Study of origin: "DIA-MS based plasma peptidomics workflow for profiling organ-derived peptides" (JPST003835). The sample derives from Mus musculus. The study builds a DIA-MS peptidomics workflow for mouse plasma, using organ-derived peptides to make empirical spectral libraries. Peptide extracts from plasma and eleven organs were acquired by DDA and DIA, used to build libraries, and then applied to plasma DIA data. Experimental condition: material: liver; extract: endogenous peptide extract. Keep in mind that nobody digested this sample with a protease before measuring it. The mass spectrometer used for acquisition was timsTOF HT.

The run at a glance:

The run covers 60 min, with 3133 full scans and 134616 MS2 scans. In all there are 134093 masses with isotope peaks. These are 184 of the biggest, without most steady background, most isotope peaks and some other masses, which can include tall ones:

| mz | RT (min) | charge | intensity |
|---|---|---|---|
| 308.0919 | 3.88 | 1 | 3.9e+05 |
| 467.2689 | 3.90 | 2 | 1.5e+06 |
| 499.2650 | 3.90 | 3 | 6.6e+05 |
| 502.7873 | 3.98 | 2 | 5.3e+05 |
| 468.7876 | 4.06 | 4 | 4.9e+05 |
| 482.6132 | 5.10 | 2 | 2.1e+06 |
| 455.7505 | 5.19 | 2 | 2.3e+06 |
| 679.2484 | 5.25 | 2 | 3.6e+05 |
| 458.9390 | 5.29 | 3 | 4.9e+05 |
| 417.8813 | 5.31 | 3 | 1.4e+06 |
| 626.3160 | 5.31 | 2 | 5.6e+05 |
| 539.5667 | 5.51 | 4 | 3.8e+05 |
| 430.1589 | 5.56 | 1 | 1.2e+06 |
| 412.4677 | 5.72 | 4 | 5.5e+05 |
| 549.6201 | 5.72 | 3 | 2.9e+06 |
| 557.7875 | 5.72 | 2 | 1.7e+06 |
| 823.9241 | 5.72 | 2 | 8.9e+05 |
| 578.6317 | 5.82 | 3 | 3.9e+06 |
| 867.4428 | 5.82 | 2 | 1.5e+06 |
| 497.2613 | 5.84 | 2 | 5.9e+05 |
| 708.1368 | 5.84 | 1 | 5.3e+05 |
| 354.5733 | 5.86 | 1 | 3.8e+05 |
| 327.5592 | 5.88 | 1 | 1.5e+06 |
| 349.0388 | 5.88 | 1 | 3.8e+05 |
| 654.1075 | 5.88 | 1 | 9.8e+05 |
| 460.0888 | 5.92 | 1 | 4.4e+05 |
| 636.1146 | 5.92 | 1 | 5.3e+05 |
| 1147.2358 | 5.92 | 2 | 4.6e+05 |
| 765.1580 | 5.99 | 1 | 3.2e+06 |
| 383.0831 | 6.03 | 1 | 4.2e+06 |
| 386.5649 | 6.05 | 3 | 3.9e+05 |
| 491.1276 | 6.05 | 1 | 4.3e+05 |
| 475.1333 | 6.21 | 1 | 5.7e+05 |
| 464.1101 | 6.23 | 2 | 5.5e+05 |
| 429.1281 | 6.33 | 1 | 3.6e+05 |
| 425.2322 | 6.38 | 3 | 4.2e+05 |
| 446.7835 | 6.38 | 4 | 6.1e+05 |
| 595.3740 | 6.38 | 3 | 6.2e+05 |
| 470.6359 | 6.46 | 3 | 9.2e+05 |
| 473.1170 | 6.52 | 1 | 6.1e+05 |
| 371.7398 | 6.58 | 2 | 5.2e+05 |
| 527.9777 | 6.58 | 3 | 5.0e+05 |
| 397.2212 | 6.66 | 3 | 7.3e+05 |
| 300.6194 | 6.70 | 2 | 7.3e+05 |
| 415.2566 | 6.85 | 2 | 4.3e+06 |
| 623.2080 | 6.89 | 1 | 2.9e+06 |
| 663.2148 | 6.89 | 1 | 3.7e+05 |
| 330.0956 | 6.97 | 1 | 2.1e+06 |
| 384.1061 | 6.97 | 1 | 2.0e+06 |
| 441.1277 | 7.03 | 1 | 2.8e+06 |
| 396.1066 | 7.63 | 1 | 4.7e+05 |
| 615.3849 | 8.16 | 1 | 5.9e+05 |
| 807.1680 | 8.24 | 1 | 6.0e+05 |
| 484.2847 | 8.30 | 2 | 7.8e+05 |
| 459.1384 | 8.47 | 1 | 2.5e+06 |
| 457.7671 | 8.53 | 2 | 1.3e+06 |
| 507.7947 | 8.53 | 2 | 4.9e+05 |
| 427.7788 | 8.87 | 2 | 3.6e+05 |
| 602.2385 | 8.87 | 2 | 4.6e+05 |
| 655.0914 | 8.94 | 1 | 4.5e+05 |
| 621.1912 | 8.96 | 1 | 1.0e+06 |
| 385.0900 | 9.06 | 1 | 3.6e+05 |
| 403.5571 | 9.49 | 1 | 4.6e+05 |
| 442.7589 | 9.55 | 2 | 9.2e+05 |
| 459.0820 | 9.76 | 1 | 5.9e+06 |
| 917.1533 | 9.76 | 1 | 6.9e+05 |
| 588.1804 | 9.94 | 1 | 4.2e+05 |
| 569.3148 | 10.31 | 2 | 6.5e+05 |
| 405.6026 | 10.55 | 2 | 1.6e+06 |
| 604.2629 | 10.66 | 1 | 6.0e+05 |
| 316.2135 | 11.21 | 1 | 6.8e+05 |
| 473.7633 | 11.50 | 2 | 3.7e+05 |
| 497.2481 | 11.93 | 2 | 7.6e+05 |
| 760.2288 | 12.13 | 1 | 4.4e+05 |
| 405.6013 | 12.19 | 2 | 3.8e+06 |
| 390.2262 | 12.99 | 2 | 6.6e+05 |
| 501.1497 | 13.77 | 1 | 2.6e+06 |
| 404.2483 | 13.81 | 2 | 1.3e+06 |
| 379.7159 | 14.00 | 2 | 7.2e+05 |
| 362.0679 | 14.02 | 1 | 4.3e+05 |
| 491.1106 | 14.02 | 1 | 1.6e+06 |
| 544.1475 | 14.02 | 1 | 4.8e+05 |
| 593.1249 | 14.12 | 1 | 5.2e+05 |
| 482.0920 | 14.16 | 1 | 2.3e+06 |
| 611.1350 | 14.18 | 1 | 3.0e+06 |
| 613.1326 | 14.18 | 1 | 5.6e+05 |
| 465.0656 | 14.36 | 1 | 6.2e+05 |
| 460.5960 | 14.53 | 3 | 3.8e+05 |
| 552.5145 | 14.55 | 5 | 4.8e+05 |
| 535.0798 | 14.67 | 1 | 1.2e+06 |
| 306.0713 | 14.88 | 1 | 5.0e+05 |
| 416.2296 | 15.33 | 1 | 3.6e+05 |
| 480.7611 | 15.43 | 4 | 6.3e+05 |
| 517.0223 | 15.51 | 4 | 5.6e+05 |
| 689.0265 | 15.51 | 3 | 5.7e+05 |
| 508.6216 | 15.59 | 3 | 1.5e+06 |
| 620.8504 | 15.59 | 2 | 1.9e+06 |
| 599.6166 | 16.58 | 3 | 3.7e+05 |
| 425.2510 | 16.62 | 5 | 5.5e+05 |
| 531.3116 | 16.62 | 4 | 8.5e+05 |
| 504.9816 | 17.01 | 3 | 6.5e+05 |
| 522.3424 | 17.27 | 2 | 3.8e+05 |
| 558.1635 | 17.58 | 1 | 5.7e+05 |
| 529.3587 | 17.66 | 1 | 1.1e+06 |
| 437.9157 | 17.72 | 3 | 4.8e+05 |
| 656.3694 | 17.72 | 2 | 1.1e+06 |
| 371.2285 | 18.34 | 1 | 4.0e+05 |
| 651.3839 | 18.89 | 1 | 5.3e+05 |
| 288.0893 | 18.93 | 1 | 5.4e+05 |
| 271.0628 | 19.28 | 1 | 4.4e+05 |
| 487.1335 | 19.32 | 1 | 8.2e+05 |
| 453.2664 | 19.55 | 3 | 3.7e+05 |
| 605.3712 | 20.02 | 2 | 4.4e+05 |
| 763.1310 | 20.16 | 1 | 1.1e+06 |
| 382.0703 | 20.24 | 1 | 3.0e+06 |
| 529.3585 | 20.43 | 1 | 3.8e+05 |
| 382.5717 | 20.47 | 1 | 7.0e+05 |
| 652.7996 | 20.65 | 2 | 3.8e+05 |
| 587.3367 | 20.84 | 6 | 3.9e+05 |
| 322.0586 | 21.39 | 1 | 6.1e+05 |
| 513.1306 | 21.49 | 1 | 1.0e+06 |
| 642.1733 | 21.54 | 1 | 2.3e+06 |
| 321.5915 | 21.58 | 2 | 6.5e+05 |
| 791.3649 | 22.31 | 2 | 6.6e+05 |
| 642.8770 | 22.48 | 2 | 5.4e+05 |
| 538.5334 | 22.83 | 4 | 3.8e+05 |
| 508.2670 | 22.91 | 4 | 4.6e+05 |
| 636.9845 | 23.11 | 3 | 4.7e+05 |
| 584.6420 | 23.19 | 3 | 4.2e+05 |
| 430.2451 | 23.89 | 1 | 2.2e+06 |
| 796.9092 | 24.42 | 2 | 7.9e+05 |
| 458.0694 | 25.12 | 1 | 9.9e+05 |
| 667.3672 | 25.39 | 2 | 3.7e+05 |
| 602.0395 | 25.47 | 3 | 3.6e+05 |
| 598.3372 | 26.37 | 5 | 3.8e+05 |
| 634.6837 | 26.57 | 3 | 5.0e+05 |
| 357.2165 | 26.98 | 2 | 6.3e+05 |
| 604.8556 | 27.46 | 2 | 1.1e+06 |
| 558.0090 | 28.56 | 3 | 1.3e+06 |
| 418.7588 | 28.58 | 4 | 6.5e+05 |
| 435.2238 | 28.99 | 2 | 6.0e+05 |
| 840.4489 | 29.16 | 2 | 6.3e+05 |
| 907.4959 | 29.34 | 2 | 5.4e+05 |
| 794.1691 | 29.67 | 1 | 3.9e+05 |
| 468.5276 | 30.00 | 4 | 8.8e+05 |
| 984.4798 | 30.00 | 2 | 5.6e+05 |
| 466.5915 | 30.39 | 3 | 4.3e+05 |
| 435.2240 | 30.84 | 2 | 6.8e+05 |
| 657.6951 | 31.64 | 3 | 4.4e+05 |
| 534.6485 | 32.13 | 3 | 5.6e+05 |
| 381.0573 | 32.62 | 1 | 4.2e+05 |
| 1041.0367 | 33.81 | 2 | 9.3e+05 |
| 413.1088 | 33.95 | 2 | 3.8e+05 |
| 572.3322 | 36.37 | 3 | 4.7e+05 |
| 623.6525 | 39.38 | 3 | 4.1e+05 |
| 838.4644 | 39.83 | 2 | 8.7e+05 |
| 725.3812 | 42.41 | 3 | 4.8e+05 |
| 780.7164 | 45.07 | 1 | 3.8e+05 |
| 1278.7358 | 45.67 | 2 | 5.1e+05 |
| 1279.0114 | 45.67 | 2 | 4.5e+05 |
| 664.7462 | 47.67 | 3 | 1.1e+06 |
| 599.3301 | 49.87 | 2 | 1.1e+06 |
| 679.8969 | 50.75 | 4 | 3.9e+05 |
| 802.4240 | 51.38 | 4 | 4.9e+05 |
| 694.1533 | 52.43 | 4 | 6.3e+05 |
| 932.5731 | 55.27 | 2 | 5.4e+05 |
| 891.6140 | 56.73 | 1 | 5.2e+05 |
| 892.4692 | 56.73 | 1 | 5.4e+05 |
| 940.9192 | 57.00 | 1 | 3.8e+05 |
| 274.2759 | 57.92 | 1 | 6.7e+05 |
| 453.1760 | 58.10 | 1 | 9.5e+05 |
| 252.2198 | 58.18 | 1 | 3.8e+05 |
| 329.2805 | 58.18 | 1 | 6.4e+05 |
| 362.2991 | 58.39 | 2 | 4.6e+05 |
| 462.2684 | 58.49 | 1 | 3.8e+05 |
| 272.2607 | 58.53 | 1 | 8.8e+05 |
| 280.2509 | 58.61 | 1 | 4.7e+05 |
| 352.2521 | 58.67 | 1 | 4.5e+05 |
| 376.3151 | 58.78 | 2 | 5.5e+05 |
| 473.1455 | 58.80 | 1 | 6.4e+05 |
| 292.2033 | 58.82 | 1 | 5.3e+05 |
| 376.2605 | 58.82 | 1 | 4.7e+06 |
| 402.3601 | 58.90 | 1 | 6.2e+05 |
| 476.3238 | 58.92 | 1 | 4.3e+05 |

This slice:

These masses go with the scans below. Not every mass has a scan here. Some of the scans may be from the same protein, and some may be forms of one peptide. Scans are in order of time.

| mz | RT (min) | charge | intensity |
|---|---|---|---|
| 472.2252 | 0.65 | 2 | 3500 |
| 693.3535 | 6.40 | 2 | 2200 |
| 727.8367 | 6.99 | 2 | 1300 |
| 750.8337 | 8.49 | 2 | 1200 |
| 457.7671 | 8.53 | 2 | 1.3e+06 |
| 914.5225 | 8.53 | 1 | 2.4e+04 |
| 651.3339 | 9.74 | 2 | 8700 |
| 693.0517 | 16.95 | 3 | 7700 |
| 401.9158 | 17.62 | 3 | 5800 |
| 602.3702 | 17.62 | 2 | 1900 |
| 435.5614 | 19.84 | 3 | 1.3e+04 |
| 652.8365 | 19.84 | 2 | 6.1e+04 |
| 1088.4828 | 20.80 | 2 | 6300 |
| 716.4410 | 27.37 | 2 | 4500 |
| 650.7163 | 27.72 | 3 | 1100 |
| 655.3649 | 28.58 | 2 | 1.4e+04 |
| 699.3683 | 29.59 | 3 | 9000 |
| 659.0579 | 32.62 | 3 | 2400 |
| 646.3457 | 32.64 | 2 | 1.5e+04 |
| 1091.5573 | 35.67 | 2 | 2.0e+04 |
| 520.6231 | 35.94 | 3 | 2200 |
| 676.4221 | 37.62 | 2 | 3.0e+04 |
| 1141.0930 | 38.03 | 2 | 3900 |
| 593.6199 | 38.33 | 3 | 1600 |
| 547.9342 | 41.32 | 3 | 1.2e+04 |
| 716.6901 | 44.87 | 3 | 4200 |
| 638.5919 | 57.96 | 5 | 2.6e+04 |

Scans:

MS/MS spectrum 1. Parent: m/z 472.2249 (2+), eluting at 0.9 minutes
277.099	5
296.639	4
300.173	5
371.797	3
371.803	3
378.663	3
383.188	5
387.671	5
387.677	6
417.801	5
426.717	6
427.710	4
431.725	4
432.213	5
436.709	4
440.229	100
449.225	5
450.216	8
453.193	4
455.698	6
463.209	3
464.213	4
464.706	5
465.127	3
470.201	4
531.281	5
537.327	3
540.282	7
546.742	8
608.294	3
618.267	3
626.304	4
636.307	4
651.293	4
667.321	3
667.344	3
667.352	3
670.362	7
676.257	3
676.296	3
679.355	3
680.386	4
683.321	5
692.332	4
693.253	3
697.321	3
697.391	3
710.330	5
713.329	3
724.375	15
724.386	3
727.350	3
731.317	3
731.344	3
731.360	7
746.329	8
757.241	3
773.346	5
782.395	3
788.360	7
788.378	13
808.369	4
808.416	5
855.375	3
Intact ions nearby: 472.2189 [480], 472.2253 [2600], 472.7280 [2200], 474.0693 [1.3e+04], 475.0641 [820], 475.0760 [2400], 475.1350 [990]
Leading candidate: AVM(+15.99)REQGH, 90%
Source protein: Cytochrome P450 2D10 (Cyp2d10, P24456) (or a close relative)
Fragment assignments: 378.66 [y6-NH3^2+], 427.71 [y7-H2O^2+], 436.71 [y7^2+], 440.23 [parent-CH4SO^2+], 470.20 [y4], 608.29 [y5-H2O], 626.30 [y5], 667.35 [b6-CH4SO], 724.38 [b7-CH4SO], 731.34 [b6], 773.35 [y6], 788.38 [b7], 808.42 [y7-CH4SO], 855.38 [y7-NH3]

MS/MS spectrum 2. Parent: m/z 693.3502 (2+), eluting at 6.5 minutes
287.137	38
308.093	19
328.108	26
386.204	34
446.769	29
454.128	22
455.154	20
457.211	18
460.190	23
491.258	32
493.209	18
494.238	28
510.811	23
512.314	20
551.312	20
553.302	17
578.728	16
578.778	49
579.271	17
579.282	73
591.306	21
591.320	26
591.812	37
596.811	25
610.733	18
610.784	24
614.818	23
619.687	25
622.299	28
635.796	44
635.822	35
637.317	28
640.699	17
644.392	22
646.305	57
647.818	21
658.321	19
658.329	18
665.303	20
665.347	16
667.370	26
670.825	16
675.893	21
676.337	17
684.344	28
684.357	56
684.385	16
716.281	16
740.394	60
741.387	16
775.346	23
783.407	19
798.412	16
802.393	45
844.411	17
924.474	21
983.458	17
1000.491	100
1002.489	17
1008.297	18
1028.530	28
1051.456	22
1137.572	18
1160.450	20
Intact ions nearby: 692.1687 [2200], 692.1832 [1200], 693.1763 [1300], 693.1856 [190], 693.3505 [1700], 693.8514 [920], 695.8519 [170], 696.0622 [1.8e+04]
Leading candidate: ASQVPKEPSKEDA, 95%
Source protein: Large ribosomal subunit protein mL62 (Mrpl58, Q8R035)
Fragment assignments: 287.14 [b3], 386.20 [b4], 591.31 [b11^2+], 646.31 [y6], 684.34 [parent-H2O^2+], 740.39 [b7], 775.35 [y7], 924.47 [b9], 983.46 [y9-NH3], 1000.49 [y9]

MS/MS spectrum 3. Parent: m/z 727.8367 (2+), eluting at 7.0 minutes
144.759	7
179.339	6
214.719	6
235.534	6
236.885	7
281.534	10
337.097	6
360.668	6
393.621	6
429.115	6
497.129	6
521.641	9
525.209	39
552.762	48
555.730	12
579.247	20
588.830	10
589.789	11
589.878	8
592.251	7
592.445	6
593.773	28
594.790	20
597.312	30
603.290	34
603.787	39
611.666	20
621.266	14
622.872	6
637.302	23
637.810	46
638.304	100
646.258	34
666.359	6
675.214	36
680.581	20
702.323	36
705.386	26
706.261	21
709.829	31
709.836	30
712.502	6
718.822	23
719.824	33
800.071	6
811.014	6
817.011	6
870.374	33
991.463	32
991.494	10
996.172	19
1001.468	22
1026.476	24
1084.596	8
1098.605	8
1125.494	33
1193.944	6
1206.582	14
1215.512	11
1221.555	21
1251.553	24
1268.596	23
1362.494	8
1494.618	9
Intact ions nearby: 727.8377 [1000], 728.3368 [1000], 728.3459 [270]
Leading candidate: unidentified

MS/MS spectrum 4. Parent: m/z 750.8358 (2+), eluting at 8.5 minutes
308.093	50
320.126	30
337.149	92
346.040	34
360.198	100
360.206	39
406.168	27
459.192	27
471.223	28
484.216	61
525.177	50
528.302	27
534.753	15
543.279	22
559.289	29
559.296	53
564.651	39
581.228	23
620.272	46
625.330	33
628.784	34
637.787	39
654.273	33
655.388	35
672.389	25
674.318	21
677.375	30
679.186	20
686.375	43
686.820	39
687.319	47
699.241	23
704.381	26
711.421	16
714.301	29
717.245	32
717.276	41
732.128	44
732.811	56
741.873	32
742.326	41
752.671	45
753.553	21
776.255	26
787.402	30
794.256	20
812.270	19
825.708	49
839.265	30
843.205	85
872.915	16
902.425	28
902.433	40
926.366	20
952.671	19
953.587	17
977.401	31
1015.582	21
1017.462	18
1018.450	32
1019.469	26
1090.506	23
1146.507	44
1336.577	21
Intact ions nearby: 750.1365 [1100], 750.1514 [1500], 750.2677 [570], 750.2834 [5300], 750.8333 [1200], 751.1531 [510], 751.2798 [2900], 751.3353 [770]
Leading candidate: EPQEDDDLAQRGQ, 99%
Source protein: Small ribosomal subunit protein mS23 (Mrps23, Q8VE22)
Fragment assignments: 337.15 [b3-H2O], 360.20 [y3], 559.30 [y5], 581.23 [b5-H2O], 628.78 [y11-H2O^2+], 637.79 [y11^2+], 672.39 [y6], 742.33 [parent-NH3^2+], 787.40 [y7], 812.27 [b7-NH3], 902.43 [y8], 1017.46 [y9], 1146.51 [y10], 1336.58 [b12-H2O]

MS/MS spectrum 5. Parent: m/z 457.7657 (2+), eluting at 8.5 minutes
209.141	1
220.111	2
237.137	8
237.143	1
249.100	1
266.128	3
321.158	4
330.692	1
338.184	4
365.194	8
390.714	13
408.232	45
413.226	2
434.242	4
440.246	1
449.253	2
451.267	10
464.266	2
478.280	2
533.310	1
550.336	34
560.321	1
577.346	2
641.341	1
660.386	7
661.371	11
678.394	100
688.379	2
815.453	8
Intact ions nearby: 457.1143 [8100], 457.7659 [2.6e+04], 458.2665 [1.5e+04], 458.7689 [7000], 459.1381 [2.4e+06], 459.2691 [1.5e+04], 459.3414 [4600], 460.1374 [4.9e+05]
Leading candidate: VHTIKGLM(+15.99), 90% / VHQVLYR, 5%
Source protein: Coiled-coil alpha-helical rod protein 1 (Cchcr1, Q8K2I2)
Fragment assignments, taking the likeliest candidate: 209.14 [a2], 237.14 [b2], 330.69 [y6-H2O^2+], 338.18 [b3], 408.23 [y7^2+], 449.25 [parent-NH3^2+], 451.27 [b4], 464.27 [y4], 560.32 [y5-NH3], 577.35 [y5], 660.39 [y6-H2O], 661.37 [y6-NH3], 678.39 [y6], 815.45 [y7]

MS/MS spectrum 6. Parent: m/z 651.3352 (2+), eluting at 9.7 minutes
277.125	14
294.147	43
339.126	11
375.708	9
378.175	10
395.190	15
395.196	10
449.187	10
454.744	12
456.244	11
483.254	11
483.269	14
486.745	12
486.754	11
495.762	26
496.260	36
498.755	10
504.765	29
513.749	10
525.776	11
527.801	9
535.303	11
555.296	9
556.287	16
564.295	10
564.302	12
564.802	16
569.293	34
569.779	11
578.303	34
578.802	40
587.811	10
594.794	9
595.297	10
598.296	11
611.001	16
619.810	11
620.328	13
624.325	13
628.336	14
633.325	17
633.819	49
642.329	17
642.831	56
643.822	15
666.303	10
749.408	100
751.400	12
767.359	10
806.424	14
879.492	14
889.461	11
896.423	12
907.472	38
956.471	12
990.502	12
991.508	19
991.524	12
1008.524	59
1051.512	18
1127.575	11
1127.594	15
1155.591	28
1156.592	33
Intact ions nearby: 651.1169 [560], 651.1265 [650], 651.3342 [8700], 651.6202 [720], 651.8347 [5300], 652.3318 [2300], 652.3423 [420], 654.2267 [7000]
Leading candidate: LHRQVDGTTFQ, 99%
Source protein: Large ribosomal subunit protein mL62 (Mrpl58, Q8R035)
Fragment assignments: 294.15 [y2], 395.19 [y3], 495.76 [b9-H2O^2+], 496.26 [b9-NH3^2+], 504.77 [b9^2+], 535.30 [b4], 569.29 [b10-H2O^2+], 569.78 [b10-NH3^2+], 578.30 [b10^2+], 578.80 [b10^2+ 13C], 594.79 [y10^2+], 595.30 [y10^2+ 13C], 642.33 [parent-H2O^2+], 642.83 [parent-NH3^2+], 749.41 [b6], 767.36 [y7], 806.42 [b7], 889.46 [b8-H2O], 907.47 [b8], 990.50 [b9-H2O], 991.51 [b9-NH3], 1008.52 [b9], 1051.51 [y9], 1127.59 [a10], 1155.59 [b10], 1156.59 [b10 13C]

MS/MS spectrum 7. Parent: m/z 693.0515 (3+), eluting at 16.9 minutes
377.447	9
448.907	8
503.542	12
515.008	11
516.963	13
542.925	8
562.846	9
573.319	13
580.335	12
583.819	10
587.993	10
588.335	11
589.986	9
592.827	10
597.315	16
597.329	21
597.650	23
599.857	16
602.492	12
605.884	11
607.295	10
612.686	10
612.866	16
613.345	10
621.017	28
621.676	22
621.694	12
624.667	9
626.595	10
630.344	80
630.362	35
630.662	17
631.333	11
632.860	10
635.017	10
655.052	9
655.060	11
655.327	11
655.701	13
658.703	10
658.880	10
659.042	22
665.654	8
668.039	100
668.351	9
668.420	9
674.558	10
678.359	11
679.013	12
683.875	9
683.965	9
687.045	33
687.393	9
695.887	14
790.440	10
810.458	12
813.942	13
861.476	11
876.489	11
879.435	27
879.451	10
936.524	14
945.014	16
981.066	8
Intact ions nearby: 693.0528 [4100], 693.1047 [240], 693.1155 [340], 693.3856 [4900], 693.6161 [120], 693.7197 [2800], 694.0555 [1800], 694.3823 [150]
Leading candidate: (+42.01)-AEKQKHDGRVKIGHYVLG, 60%
Source protein: 5'-AMP-activated protein kinase catalytic subunit alpha-2 (Prkaa2, Q8BRK8), if the peptide is right
Fragment assignments: 599.86 [y11^2+], 687.05 [parent-H2O^3+], 813.94 [b14^2+], 879.44 [b7], 945.01 [b16^2+]

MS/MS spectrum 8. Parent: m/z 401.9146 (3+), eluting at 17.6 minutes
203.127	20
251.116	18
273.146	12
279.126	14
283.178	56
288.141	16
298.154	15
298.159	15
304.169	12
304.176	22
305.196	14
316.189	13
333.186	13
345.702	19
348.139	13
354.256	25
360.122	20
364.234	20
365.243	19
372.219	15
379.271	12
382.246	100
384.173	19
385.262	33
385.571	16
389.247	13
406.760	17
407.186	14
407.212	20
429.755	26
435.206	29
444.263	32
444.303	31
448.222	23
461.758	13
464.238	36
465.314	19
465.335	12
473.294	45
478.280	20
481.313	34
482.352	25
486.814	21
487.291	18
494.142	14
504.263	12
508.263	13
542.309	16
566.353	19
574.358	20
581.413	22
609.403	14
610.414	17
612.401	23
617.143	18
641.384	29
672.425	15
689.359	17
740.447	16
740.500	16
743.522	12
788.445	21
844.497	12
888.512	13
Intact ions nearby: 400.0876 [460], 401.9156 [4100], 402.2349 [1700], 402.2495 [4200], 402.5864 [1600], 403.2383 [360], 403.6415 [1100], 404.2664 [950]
Leading candidate: GKFMKPGKVVL, 90%
Source protein: Large ribosomal subunit protein eL27 (Rpl27, P61358)
Fragment assignments: 305.20 [a3], 333.19 [b3], 464.24 [b4], 478.28 [b9-H2O^2+], 487.29 [b9^2+], 612.40 [y6], 740.50 [y7]

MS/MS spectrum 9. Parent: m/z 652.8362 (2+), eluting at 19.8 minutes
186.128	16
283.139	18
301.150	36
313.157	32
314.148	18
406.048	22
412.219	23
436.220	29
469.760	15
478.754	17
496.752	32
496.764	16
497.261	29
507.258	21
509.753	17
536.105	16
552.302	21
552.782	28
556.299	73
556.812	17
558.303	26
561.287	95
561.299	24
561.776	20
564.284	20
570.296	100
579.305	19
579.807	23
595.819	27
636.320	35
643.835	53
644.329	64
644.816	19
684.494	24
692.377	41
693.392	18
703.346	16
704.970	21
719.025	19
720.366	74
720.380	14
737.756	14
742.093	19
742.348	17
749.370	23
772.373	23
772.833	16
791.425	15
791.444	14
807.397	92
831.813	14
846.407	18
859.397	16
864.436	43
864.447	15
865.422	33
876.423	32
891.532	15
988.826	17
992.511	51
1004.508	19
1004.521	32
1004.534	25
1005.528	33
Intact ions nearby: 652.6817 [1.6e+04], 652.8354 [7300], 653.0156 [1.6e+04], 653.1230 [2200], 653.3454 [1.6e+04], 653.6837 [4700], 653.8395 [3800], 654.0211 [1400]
Leading candidate: NSVKQYSGKFF, 99%
Source protein: Heterogeneous nuclear ribonucleoprotein K (Hnrnpk, P61979)
Fragment assignments: 283.14 [b3-H2O], 301.15 [b3], 313.16 [y2], 412.22 [b4-NH3], 436.22 [int. YSGK], 496.76 [b9^2+], 507.26 [int. KQYS], 552.30 [y9^2+], 561.29 [b10-H2O^2+], 561.78 [b10-NH3^2+], 570.30 [b10^2+], 595.82 [y10^2+], 643.84 [parent-H2O^2+], 644.33 [parent-NH3^2+], 692.38 [a6], 703.35 [b6-NH3], 720.37 [b6], 807.40 [b7], 846.41 [b8-H2O], 859.40 [y7-NH3], 864.44 [b8], 876.42 [y7], 992.51 [b9], 1004.52 [y8], 1005.53 [y8 13C]

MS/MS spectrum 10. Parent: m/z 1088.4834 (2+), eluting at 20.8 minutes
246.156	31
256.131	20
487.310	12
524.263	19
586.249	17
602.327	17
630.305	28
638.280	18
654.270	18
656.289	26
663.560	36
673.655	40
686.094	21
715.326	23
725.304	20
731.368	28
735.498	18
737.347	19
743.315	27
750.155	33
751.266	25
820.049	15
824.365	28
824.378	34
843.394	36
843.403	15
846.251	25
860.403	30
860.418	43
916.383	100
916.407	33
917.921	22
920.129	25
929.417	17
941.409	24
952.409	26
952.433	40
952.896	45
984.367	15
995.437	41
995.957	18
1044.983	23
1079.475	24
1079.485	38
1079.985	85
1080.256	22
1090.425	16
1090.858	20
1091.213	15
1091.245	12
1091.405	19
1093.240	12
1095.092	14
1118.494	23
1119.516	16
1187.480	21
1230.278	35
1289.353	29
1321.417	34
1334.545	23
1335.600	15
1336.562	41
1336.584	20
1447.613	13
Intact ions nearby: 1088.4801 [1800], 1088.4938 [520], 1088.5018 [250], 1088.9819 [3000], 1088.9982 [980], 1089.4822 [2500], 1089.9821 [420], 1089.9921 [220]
Leading candidate: VSSAPDDAVSEEEEEDQLRA, 99%
Source protein: Peroxisomal leader peptide-processing protease (Tysnd1, Q9DBA6)
Fragment assignments: 246.16 [y2], 256.13 [b3-H2O], 602.33 [y5], 654.27 [b7-H2O], 715.33 [a8], 725.30 [b8-H2O], 731.37 [y6], 743.32 [b8], 824.38 [b9-H2O], 843.39 [y7-NH3], 860.42 [y7], 916.41 [y16^2+], 929.42 [b10], 995.44 [y18^2+], 1079.48 [parent-H2O^2+], 1079.99 [parent-NH3^2+], 1118.49 [y9], 1334.55 [y11]

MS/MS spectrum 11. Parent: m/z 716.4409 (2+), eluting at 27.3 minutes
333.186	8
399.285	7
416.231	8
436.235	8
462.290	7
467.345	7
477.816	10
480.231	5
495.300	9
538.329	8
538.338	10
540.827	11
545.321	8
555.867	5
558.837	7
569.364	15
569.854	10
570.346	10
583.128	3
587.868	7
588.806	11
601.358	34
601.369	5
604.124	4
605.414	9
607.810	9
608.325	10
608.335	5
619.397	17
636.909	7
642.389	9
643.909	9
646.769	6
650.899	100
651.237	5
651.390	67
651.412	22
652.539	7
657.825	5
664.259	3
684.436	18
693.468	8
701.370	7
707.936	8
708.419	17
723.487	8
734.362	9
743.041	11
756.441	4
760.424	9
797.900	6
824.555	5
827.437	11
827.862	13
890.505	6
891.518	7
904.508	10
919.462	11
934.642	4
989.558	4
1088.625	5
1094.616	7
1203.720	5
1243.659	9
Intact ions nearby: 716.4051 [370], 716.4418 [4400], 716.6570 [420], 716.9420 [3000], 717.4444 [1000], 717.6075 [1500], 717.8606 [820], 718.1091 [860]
Leading candidate: GKFM(+15.99)KPGKVVLVL, 99%
Source protein: Large ribosomal subunit protein eL27 (Rpl27, P61358)
Fragment assignments: 333.19 [b3], 416.23 [b4-CH4SO], 480.23 [b4], 601.36 [b11^2+], 608.33 [b5], 642.39 [b12-NH3^2+], 650.90 [b12^2+], 684.44 [parent-CH4SO^2+], 707.94 [parent-NH3^2+], 824.56 [y8], 890.51 [b8], 989.56 [b9], 1088.63 [b10]

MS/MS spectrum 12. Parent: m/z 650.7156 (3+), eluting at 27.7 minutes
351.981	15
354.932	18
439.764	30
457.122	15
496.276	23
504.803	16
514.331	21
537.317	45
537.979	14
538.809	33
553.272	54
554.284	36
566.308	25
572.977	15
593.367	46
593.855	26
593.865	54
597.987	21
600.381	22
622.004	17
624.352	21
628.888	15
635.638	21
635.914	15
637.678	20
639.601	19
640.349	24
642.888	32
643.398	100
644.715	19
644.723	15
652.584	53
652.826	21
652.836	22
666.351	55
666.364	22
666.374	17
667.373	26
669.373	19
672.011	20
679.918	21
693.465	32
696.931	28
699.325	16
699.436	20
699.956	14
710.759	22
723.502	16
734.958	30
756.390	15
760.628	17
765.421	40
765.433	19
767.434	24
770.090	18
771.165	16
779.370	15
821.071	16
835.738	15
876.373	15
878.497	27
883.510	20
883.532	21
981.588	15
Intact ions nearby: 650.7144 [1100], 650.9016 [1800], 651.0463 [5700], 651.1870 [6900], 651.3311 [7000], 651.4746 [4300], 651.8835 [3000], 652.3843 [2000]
Leading candidate: GKFMKPGKVVLVLAGRYS, 90%
Source protein: Large ribosomal subunit protein eL27 (Rpl27, P61358)
Fragment assignments: 439.76 [y8^2+], 553.27 [y5], 593.37 [b11^2+], 593.87 [y11-H2O^2+], 642.89 [b12^2+], 644.72 [parent-H2O^3+], 666.35 [y6], 679.92 [y13^2+], 699.44 [b13^2+], 734.96 [b14^2+], 765.42 [y7], 878.50 [y8]

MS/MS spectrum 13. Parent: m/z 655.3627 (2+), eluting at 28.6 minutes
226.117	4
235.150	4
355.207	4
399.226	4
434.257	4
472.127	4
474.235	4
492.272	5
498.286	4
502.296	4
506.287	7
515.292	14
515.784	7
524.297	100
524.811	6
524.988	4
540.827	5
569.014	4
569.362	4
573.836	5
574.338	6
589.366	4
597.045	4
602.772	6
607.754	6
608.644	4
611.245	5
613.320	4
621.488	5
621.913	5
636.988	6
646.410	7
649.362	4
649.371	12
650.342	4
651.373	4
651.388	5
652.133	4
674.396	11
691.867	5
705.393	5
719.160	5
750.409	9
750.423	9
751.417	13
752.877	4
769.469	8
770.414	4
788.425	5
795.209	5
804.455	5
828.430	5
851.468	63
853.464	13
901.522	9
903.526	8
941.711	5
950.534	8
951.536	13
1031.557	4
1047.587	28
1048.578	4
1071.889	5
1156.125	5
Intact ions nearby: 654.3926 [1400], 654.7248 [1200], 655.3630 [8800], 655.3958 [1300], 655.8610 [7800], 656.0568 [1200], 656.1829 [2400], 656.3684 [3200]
Leading candidate: YVPVTTFKNLQ, 99%
Source protein: Large ribosomal subunit protein eL31 (Rpl31, P62900)
Fragment assignments: 399.23 [int. PVTT], 502.30 [y4], 515.29 [y9-H2O^2+], 515.78 [y9-NH3^2+], 524.30 [y9^2+], 573.84 [y10^2+], 574.34 [y10^2+ 13C], 649.37 [y5], 750.41 [y6], 851.47 [y7], 950.53 [y8], 1047.59 [y9]

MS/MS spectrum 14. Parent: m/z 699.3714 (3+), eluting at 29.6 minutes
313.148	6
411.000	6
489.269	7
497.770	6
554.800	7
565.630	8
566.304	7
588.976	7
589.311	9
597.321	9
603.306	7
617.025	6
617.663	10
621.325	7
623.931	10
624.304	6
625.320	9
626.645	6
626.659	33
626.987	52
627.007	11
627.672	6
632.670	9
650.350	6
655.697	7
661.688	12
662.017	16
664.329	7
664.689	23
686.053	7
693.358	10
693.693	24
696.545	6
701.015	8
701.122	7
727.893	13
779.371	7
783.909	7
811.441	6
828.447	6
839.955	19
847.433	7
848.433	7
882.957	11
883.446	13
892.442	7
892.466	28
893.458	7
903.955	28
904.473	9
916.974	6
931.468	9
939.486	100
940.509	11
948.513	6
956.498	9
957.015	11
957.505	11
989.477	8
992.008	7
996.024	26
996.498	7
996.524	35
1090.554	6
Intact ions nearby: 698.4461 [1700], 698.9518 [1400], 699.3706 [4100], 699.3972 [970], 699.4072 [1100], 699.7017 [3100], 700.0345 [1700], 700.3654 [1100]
Leading candidate: (+42.01)-AAQESLHVKTPLRDSMALS, 99%
Source protein: L-serine dehydratase/L-threonine deaminase (Sds, Q8VBT2)
Fragment assignments: 313.15 [b3], 624.30 [b6-H2O], 650.35 [b12-H2O^2+], 693.36 [parent-H2O^3+], 693.69 [parent-NH3^3+], 727.89 [y13^2+], 779.37 [b7], 892.47 [y8], 903.96 [b16^2+], 939.49 [b17^2+], 956.50 [y17^2+], 992.01 [y18^2+], 996.02 [b18^2+], 996.52 [b18^2+ 13C], 1090.55 [y10]

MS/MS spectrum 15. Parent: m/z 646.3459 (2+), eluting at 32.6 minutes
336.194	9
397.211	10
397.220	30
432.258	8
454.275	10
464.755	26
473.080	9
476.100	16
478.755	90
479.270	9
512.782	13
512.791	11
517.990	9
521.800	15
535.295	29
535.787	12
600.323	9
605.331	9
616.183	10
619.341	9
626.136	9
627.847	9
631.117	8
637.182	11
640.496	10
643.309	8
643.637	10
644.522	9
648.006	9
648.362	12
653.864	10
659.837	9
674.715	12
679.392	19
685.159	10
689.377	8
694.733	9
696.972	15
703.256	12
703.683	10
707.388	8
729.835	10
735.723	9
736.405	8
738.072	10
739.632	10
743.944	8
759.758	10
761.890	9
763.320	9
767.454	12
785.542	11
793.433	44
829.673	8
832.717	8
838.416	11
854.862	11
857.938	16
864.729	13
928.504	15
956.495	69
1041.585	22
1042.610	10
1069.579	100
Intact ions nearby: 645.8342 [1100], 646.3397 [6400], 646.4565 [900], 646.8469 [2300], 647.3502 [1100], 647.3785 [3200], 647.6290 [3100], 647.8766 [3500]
Leading candidate: SPLRPQNYLFG, 99%
Source protein: Nucleophosmin (Npm1, Q61937)
Fragment assignments: 336.19 [y3], 397.22 [b7^2+], 454.28 [b4], 478.76 [b8^2+], 535.30 [b9^2+], 600.32 [b10-NH3^2+], 679.39 [b6], 793.43 [b7], 838.42 [y7], 928.50 [a8], 956.50 [b8], 1041.59 [a9], 1069.58 [b9]

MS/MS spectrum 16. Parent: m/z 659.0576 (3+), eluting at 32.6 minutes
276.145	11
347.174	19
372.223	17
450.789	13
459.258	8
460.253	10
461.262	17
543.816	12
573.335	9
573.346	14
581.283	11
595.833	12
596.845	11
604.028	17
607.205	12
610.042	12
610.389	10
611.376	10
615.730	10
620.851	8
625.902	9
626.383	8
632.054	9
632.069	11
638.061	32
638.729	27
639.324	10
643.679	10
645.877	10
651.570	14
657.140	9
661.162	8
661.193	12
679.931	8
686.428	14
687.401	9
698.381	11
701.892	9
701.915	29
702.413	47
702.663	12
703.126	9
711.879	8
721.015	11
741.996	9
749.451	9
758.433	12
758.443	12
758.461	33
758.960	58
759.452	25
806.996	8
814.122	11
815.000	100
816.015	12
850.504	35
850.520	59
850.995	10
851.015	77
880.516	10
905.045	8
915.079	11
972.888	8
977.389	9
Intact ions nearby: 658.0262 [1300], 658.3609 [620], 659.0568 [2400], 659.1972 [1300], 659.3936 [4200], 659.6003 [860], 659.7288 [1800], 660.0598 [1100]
Leading candidate: M(+15.99)KALILVGGYGTRLRPLT, 90%
Source protein: Mannose-1-phosphate guanylyltransferase catalytic subunit beta (Gmppb, Q8BTZ7)
Fragment assignments: 347.17 [b3], 460.25 [b4], 573.35 [b5], 595.83 [y11^2+], 610.04 [y17^3+], 686.43 [b6], 701.92 [y13^2+], 702.41 [y13^2+ 13C], 749.45 [y14-H2O^2+], 758.46 [y14^2+], 758.96 [y14^2+ 13C], 815.00 [y15^2+], 850.52 [y16^2+], 851.02 [y16^2+ 13C]

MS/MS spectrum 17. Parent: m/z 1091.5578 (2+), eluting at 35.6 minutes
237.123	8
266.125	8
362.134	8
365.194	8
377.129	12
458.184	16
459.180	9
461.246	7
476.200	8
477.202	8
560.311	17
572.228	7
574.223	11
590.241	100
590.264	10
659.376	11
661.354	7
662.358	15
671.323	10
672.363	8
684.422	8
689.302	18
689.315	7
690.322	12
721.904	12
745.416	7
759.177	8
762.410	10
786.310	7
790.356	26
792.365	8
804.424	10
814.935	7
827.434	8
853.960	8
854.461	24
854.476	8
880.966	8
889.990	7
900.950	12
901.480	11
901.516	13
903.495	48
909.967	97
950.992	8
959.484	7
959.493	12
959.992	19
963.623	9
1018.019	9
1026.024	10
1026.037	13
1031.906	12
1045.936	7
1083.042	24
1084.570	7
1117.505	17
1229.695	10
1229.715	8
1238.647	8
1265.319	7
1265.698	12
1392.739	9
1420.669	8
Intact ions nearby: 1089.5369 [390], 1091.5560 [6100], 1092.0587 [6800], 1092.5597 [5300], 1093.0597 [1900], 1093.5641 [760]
Leading candidate: TYVPVTTFKNLQTVNVDEN, 99%
Source protein: Large ribosomal subunit protein eL31 (Rpl31, P62900)
Fragment assignments: 237.12 [a2], 377.13 [y3], 458.18 [y4-H2O], 459.18 [y4-NH3], 461.25 [b4], 476.20 [y4], 560.31 [b5], 572.23 [y5-H2O], 590.24 [y5], 661.35 [b6], 689.32 [y6], 762.41 [b7], 790.36 [y7], 853.96 [b15^2+], 900.95 [y16-H2O^2+], 903.50 [b16^2+], 909.97 [y16^2+], 950.99 [y17-NH3^2+], 959.49 [y17^2+], 959.99 [y17^2+ 13C], 1083.04 [parent-NH3^2+], 1392.74 [b12]

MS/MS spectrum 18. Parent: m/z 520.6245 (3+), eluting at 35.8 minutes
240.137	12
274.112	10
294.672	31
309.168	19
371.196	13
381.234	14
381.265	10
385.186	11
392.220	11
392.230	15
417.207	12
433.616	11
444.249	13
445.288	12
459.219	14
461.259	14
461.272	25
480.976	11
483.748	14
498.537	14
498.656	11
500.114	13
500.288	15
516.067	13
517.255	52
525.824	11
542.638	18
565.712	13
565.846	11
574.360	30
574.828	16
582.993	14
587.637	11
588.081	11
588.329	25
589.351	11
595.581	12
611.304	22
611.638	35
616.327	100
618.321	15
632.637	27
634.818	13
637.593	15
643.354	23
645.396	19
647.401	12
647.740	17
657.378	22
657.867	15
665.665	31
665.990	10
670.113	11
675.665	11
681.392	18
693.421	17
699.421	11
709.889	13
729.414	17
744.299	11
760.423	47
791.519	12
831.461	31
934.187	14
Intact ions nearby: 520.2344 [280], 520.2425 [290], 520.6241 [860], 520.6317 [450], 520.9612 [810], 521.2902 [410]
Leading candidate: VRM(+15.99)NVLADALKSIN, 99%
Source protein: Small ribosomal subunit protein uS8 (Rps15a, P62245)
Fragment assignments: 371.20 [int. LADA], 444.25 [y4-NH3], 461.27 [y4], 517.26 [b4], 574.36 [y5], 588.33 [a5], 616.33 [b5], 645.40 [y6], 657.87 [b12^2+], 729.41 [b6], 760.42 [y7], 831.46 [y8]

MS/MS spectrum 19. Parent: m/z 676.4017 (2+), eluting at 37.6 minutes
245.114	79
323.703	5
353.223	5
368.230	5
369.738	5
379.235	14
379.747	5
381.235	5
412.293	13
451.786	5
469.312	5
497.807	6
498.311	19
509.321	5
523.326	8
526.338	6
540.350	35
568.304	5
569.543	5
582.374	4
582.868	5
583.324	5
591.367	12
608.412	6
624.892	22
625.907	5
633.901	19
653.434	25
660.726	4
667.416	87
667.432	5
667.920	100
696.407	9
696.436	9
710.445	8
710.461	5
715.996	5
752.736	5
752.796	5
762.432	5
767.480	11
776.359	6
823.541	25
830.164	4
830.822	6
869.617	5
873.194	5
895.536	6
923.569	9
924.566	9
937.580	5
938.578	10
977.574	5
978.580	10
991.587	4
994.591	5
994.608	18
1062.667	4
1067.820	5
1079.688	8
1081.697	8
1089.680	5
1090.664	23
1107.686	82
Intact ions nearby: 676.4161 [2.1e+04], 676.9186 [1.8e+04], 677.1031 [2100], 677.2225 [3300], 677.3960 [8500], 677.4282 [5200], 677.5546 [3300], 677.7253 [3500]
Leading candidate: ALKVQLGLNGLPE, 99%
Source protein: L-serine dehydratase/L-threonine deaminase (Sds, Q8VBT2)
Fragment assignments: 245.11 [y2], 412.29 [b4], 469.31 [int. LKVQ], 497.81 [b10^2+], 523.33 [b5-NH3], 540.35 [b5], 653.43 [b6], 710.46 [b7], 823.54 [b8], 937.58 [b9], 977.57 [b10-NH3], 994.61 [b10], 1089.68 [b11-H2O], 1090.66 [b11-NH3], 1107.69 [b11]

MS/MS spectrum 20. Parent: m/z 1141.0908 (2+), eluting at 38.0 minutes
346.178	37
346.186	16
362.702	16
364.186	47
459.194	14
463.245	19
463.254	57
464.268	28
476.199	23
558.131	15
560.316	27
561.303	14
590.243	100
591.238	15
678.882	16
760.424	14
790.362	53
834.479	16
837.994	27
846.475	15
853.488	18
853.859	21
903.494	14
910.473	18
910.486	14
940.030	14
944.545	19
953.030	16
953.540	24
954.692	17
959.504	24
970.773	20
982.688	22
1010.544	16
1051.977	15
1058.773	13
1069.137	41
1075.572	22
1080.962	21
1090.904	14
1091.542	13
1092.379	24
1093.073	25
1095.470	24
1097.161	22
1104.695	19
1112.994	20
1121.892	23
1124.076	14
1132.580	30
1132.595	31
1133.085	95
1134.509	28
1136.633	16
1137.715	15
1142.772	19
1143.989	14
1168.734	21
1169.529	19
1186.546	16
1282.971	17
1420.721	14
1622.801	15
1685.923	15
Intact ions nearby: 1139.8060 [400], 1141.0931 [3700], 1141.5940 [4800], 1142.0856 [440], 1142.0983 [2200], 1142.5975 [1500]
Against scan 17, this peptide measures about 99.07 Da heavier. Shared peaks include scan 17's y4, y5, y7 and y17^2+. Moved by the same mass, divided by the ion's charge: scan 17's b4 to 560.32 (b5 here), b6 to 760.42 (b7 here), b15^2+ to 903.49 (b16^2+ here), b16^2+ to 953.03 (b17^2+ here).
Leading candidate: VTYVPVTTFKNLQTVNVDEN, 99%
Source protein: Large ribosomal subunit protein eL31 (Rpl31, P62900)
Fragment assignments: 346.18 [b3-H2O], 364.19 [b3], 463.25 [b4], 476.20 [y4], 560.32 [b5], 590.24 [y5], 760.42 [b7], 790.36 [y7], 846.48 [b15^2+], 903.49 [b16^2+], 953.03 [b17^2+], 959.50 [y17^2+], 1010.54 [b18^2+], 1091.54 [y19^2+], 1132.58 [parent-NH3^2+], 1136.63 [b10], 1420.72 [y12], 1622.80 [y14]

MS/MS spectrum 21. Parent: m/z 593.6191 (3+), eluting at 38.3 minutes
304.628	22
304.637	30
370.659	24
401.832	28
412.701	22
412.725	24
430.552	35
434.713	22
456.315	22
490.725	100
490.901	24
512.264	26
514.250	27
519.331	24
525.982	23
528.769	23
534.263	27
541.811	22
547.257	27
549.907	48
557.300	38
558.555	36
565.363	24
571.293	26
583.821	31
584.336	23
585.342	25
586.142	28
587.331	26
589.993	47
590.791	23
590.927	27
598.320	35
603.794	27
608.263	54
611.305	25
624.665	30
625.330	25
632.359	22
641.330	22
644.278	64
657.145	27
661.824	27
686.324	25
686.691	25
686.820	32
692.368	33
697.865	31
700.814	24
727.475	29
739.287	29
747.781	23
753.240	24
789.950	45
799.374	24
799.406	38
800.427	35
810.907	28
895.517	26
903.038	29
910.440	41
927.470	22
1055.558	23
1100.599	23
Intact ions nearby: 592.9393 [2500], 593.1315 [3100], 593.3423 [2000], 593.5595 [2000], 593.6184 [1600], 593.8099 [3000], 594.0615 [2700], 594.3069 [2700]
Leading candidate: HAFHDMIQLMNTAHL, 90%
Source protein: Peroxisomal carnitine O-octanoyltransferase (Crot, Q9DC50)
Fragment assignments: 304.63 [b5^2+], 490.73 [b8^2+], 512.26 [y9-NH3^2+], 547.26 [b9^2+], 608.26 [b5], 686.32 [y6], 739.29 [b6], 799.41 [y7], 910.44 [y8-NH3], 927.47 [y8]

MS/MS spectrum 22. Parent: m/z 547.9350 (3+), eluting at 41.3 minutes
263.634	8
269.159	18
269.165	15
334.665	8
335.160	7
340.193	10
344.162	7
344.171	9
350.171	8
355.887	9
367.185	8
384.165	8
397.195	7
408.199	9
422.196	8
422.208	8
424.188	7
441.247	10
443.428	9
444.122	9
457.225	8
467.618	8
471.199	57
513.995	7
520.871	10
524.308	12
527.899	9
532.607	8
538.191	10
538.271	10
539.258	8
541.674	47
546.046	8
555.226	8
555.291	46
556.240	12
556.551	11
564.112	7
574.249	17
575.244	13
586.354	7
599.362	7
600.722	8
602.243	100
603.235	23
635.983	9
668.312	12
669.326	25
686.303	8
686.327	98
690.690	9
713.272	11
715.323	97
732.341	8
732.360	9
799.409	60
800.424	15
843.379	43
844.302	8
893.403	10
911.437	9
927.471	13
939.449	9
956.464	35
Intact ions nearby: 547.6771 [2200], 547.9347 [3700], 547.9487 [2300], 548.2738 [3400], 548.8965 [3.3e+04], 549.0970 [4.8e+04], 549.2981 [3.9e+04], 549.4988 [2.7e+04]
Compared with scan 21, the neutral mass is about 137.05 Da lighter. Recurring here: scan 21's y6, y7 and y8. Moved by the same mass, divided by the ion's charge: that scan's b5 to 471.20 (b4 here), b6 to 602.24 (b5 here), b8^2+ to 422.20 (b7^2+ here).
Leading candidate: AFHDMIQLMNTAHL, 99%
Source protein: Peroxisomal carnitine O-octanoyltransferase (Crot, Q9DC50)
Fragment assignments: 269.16 [y2], 334.67 [y6-H2O^2+], 335.16 [y6-NH3^2+], 340.19 [y3], 422.20 [b7^2+], 441.25 [y4], 471.20 [b4], 538.27 [y5-NH3], 555.29 [y5], 602.24 [b5], 668.31 [y6-H2O], 686.33 [y6], 715.32 [b6], 799.41 [y7], 843.38 [b7], 927.47 [y8], 939.45 [b8-NH3], 956.46 [b8]

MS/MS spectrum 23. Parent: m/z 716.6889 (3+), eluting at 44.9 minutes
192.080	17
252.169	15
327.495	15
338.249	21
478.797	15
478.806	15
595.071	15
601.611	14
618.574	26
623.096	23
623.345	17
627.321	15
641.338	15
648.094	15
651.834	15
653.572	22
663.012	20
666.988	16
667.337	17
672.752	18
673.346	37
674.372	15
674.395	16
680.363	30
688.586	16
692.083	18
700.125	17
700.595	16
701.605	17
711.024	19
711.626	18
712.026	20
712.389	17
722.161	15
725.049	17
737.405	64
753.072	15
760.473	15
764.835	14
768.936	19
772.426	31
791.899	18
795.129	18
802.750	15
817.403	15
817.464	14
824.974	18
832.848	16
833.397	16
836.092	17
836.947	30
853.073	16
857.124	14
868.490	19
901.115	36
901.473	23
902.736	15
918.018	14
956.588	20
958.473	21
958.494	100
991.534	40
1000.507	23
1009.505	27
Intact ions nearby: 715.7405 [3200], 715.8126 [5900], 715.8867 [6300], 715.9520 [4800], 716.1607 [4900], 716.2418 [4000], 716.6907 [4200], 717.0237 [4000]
Leading candidate: MTDQEAIQDLWQWRKSL, 90%
Source protein: Nucleophosmin (Npm1, Q61937)
Fragment assignments: 252.17 [y4^2+], 680.36 [y10^2+], 711.02 [parent-NH3^3+], 772.43 [y12^2+], 817.46 [y6], 836.95 [y13^2+], 958.49 [y15^2+], 1000.51 [y16-NH3^2+]

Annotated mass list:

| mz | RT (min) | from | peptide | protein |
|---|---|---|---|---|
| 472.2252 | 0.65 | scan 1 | AVM(+15.99)REQGH | Cyp2d10 (or a close relative) |
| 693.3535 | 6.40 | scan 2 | ASQVPKEPSKEDA | Mrpl58 |
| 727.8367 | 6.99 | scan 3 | not assigned | - |
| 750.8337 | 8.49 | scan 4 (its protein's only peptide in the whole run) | EPQEDDDLAQRGQ | Mrps23 (rests on one peptide) |
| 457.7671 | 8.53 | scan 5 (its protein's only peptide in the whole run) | VHTIKGLM(+15.99) | Cchcr1 (rests on one peptide) |
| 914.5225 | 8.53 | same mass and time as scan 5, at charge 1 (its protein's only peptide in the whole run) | VHTIKGLM(+15.99) | Cchcr1 (rests on one peptide) |
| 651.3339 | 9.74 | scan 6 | LHRQVDGTTFQ | Mrpl58 |
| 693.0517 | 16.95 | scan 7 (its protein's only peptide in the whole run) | (+42.01)-AEKQKHDGRVKIGHYVLG (uncertain) | Prkaa2, if the peptide is right (rests on one peptide) |
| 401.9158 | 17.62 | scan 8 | GKFMKPGKVVL | Rpl27 |
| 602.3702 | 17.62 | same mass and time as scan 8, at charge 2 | GKFMKPGKVVL | Rpl27 |
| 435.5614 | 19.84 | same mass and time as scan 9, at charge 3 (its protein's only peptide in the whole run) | NSVKQYSGKFF | Hnrnpk (rests on one peptide) |
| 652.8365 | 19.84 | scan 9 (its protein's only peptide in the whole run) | NSVKQYSGKFF | Hnrnpk (rests on one peptide) |
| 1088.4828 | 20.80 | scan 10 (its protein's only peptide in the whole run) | VSSAPDDAVSEEEEEDQLRA | Tysnd1 (rests on one peptide) |
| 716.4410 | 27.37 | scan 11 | GKFM(+15.99)KPGKVVLVL | Rpl27 |
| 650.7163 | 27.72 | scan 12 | GKFMKPGKVVLVLAGRYS | Rpl27 |
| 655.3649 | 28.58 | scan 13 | YVPVTTFKNLQ | Rpl31 |
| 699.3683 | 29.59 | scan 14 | (+42.01)-AAQESLHVKTPLRDSMALS | Sds |
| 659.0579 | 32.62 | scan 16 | M(+15.99)KALILVGGYGTRLRPLT | Gmppb |
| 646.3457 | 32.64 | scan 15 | SPLRPQNYLFG | Npm1 |
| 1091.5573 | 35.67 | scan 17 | TYVPVTTFKNLQTVNVDEN | Rpl31 |
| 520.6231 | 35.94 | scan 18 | VRM(+15.99)NVLADALKSIN | Rps15a |
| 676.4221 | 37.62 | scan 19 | ALKVQLGLNGLPE | Sds |
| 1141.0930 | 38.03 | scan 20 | VTYVPVTTFKNLQTVNVDEN | Rpl31 |
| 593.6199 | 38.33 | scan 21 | HAFHDMIQLMNTAHL | Crot |
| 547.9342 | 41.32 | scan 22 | AFHDMIQLMNTAHL | Crot |
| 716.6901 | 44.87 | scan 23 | MTDQEAIQDLWQWRKSL | Npm1 |
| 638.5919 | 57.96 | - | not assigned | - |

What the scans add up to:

- Scans 2 and 6: 2 peptides of Large ribosomal subunit protein mL62 (Mrpl58, Q8R035). These scans cover residues 30-40 and 161-173 of its 206 residues.
- Scans 8, 11 and 12: 3 peptides of Large ribosomal subunit protein eL27 (Rpl27, P61358). These scans cover residues 2-19 of its 136 residues.
- Scans 13, 17 and 20: 3 peptides of Large ribosomal subunit protein eL31 (Rpl31, P62900). These scans cover residues 106-125 of its 125 residues.
- Scans 14 and 19: 2 peptides of L-serine dehydratase/L-threonine deaminase (Sds, Q8VBT2). These scans cover residues 2-20 and 315-327 of its 327 residues.
- Scans 15 and 23: 2 peptides of Nucleophosmin (Npm1, Q61937). These scans cover residues 10-20 and 276-292 of its 292 residues.
- Scans 21 and 22: 2 peptides of Peroxisomal carnitine O-octanoyltransferase (Crot, Q9DC50). These scans cover residues 598-612 of its 612 residues.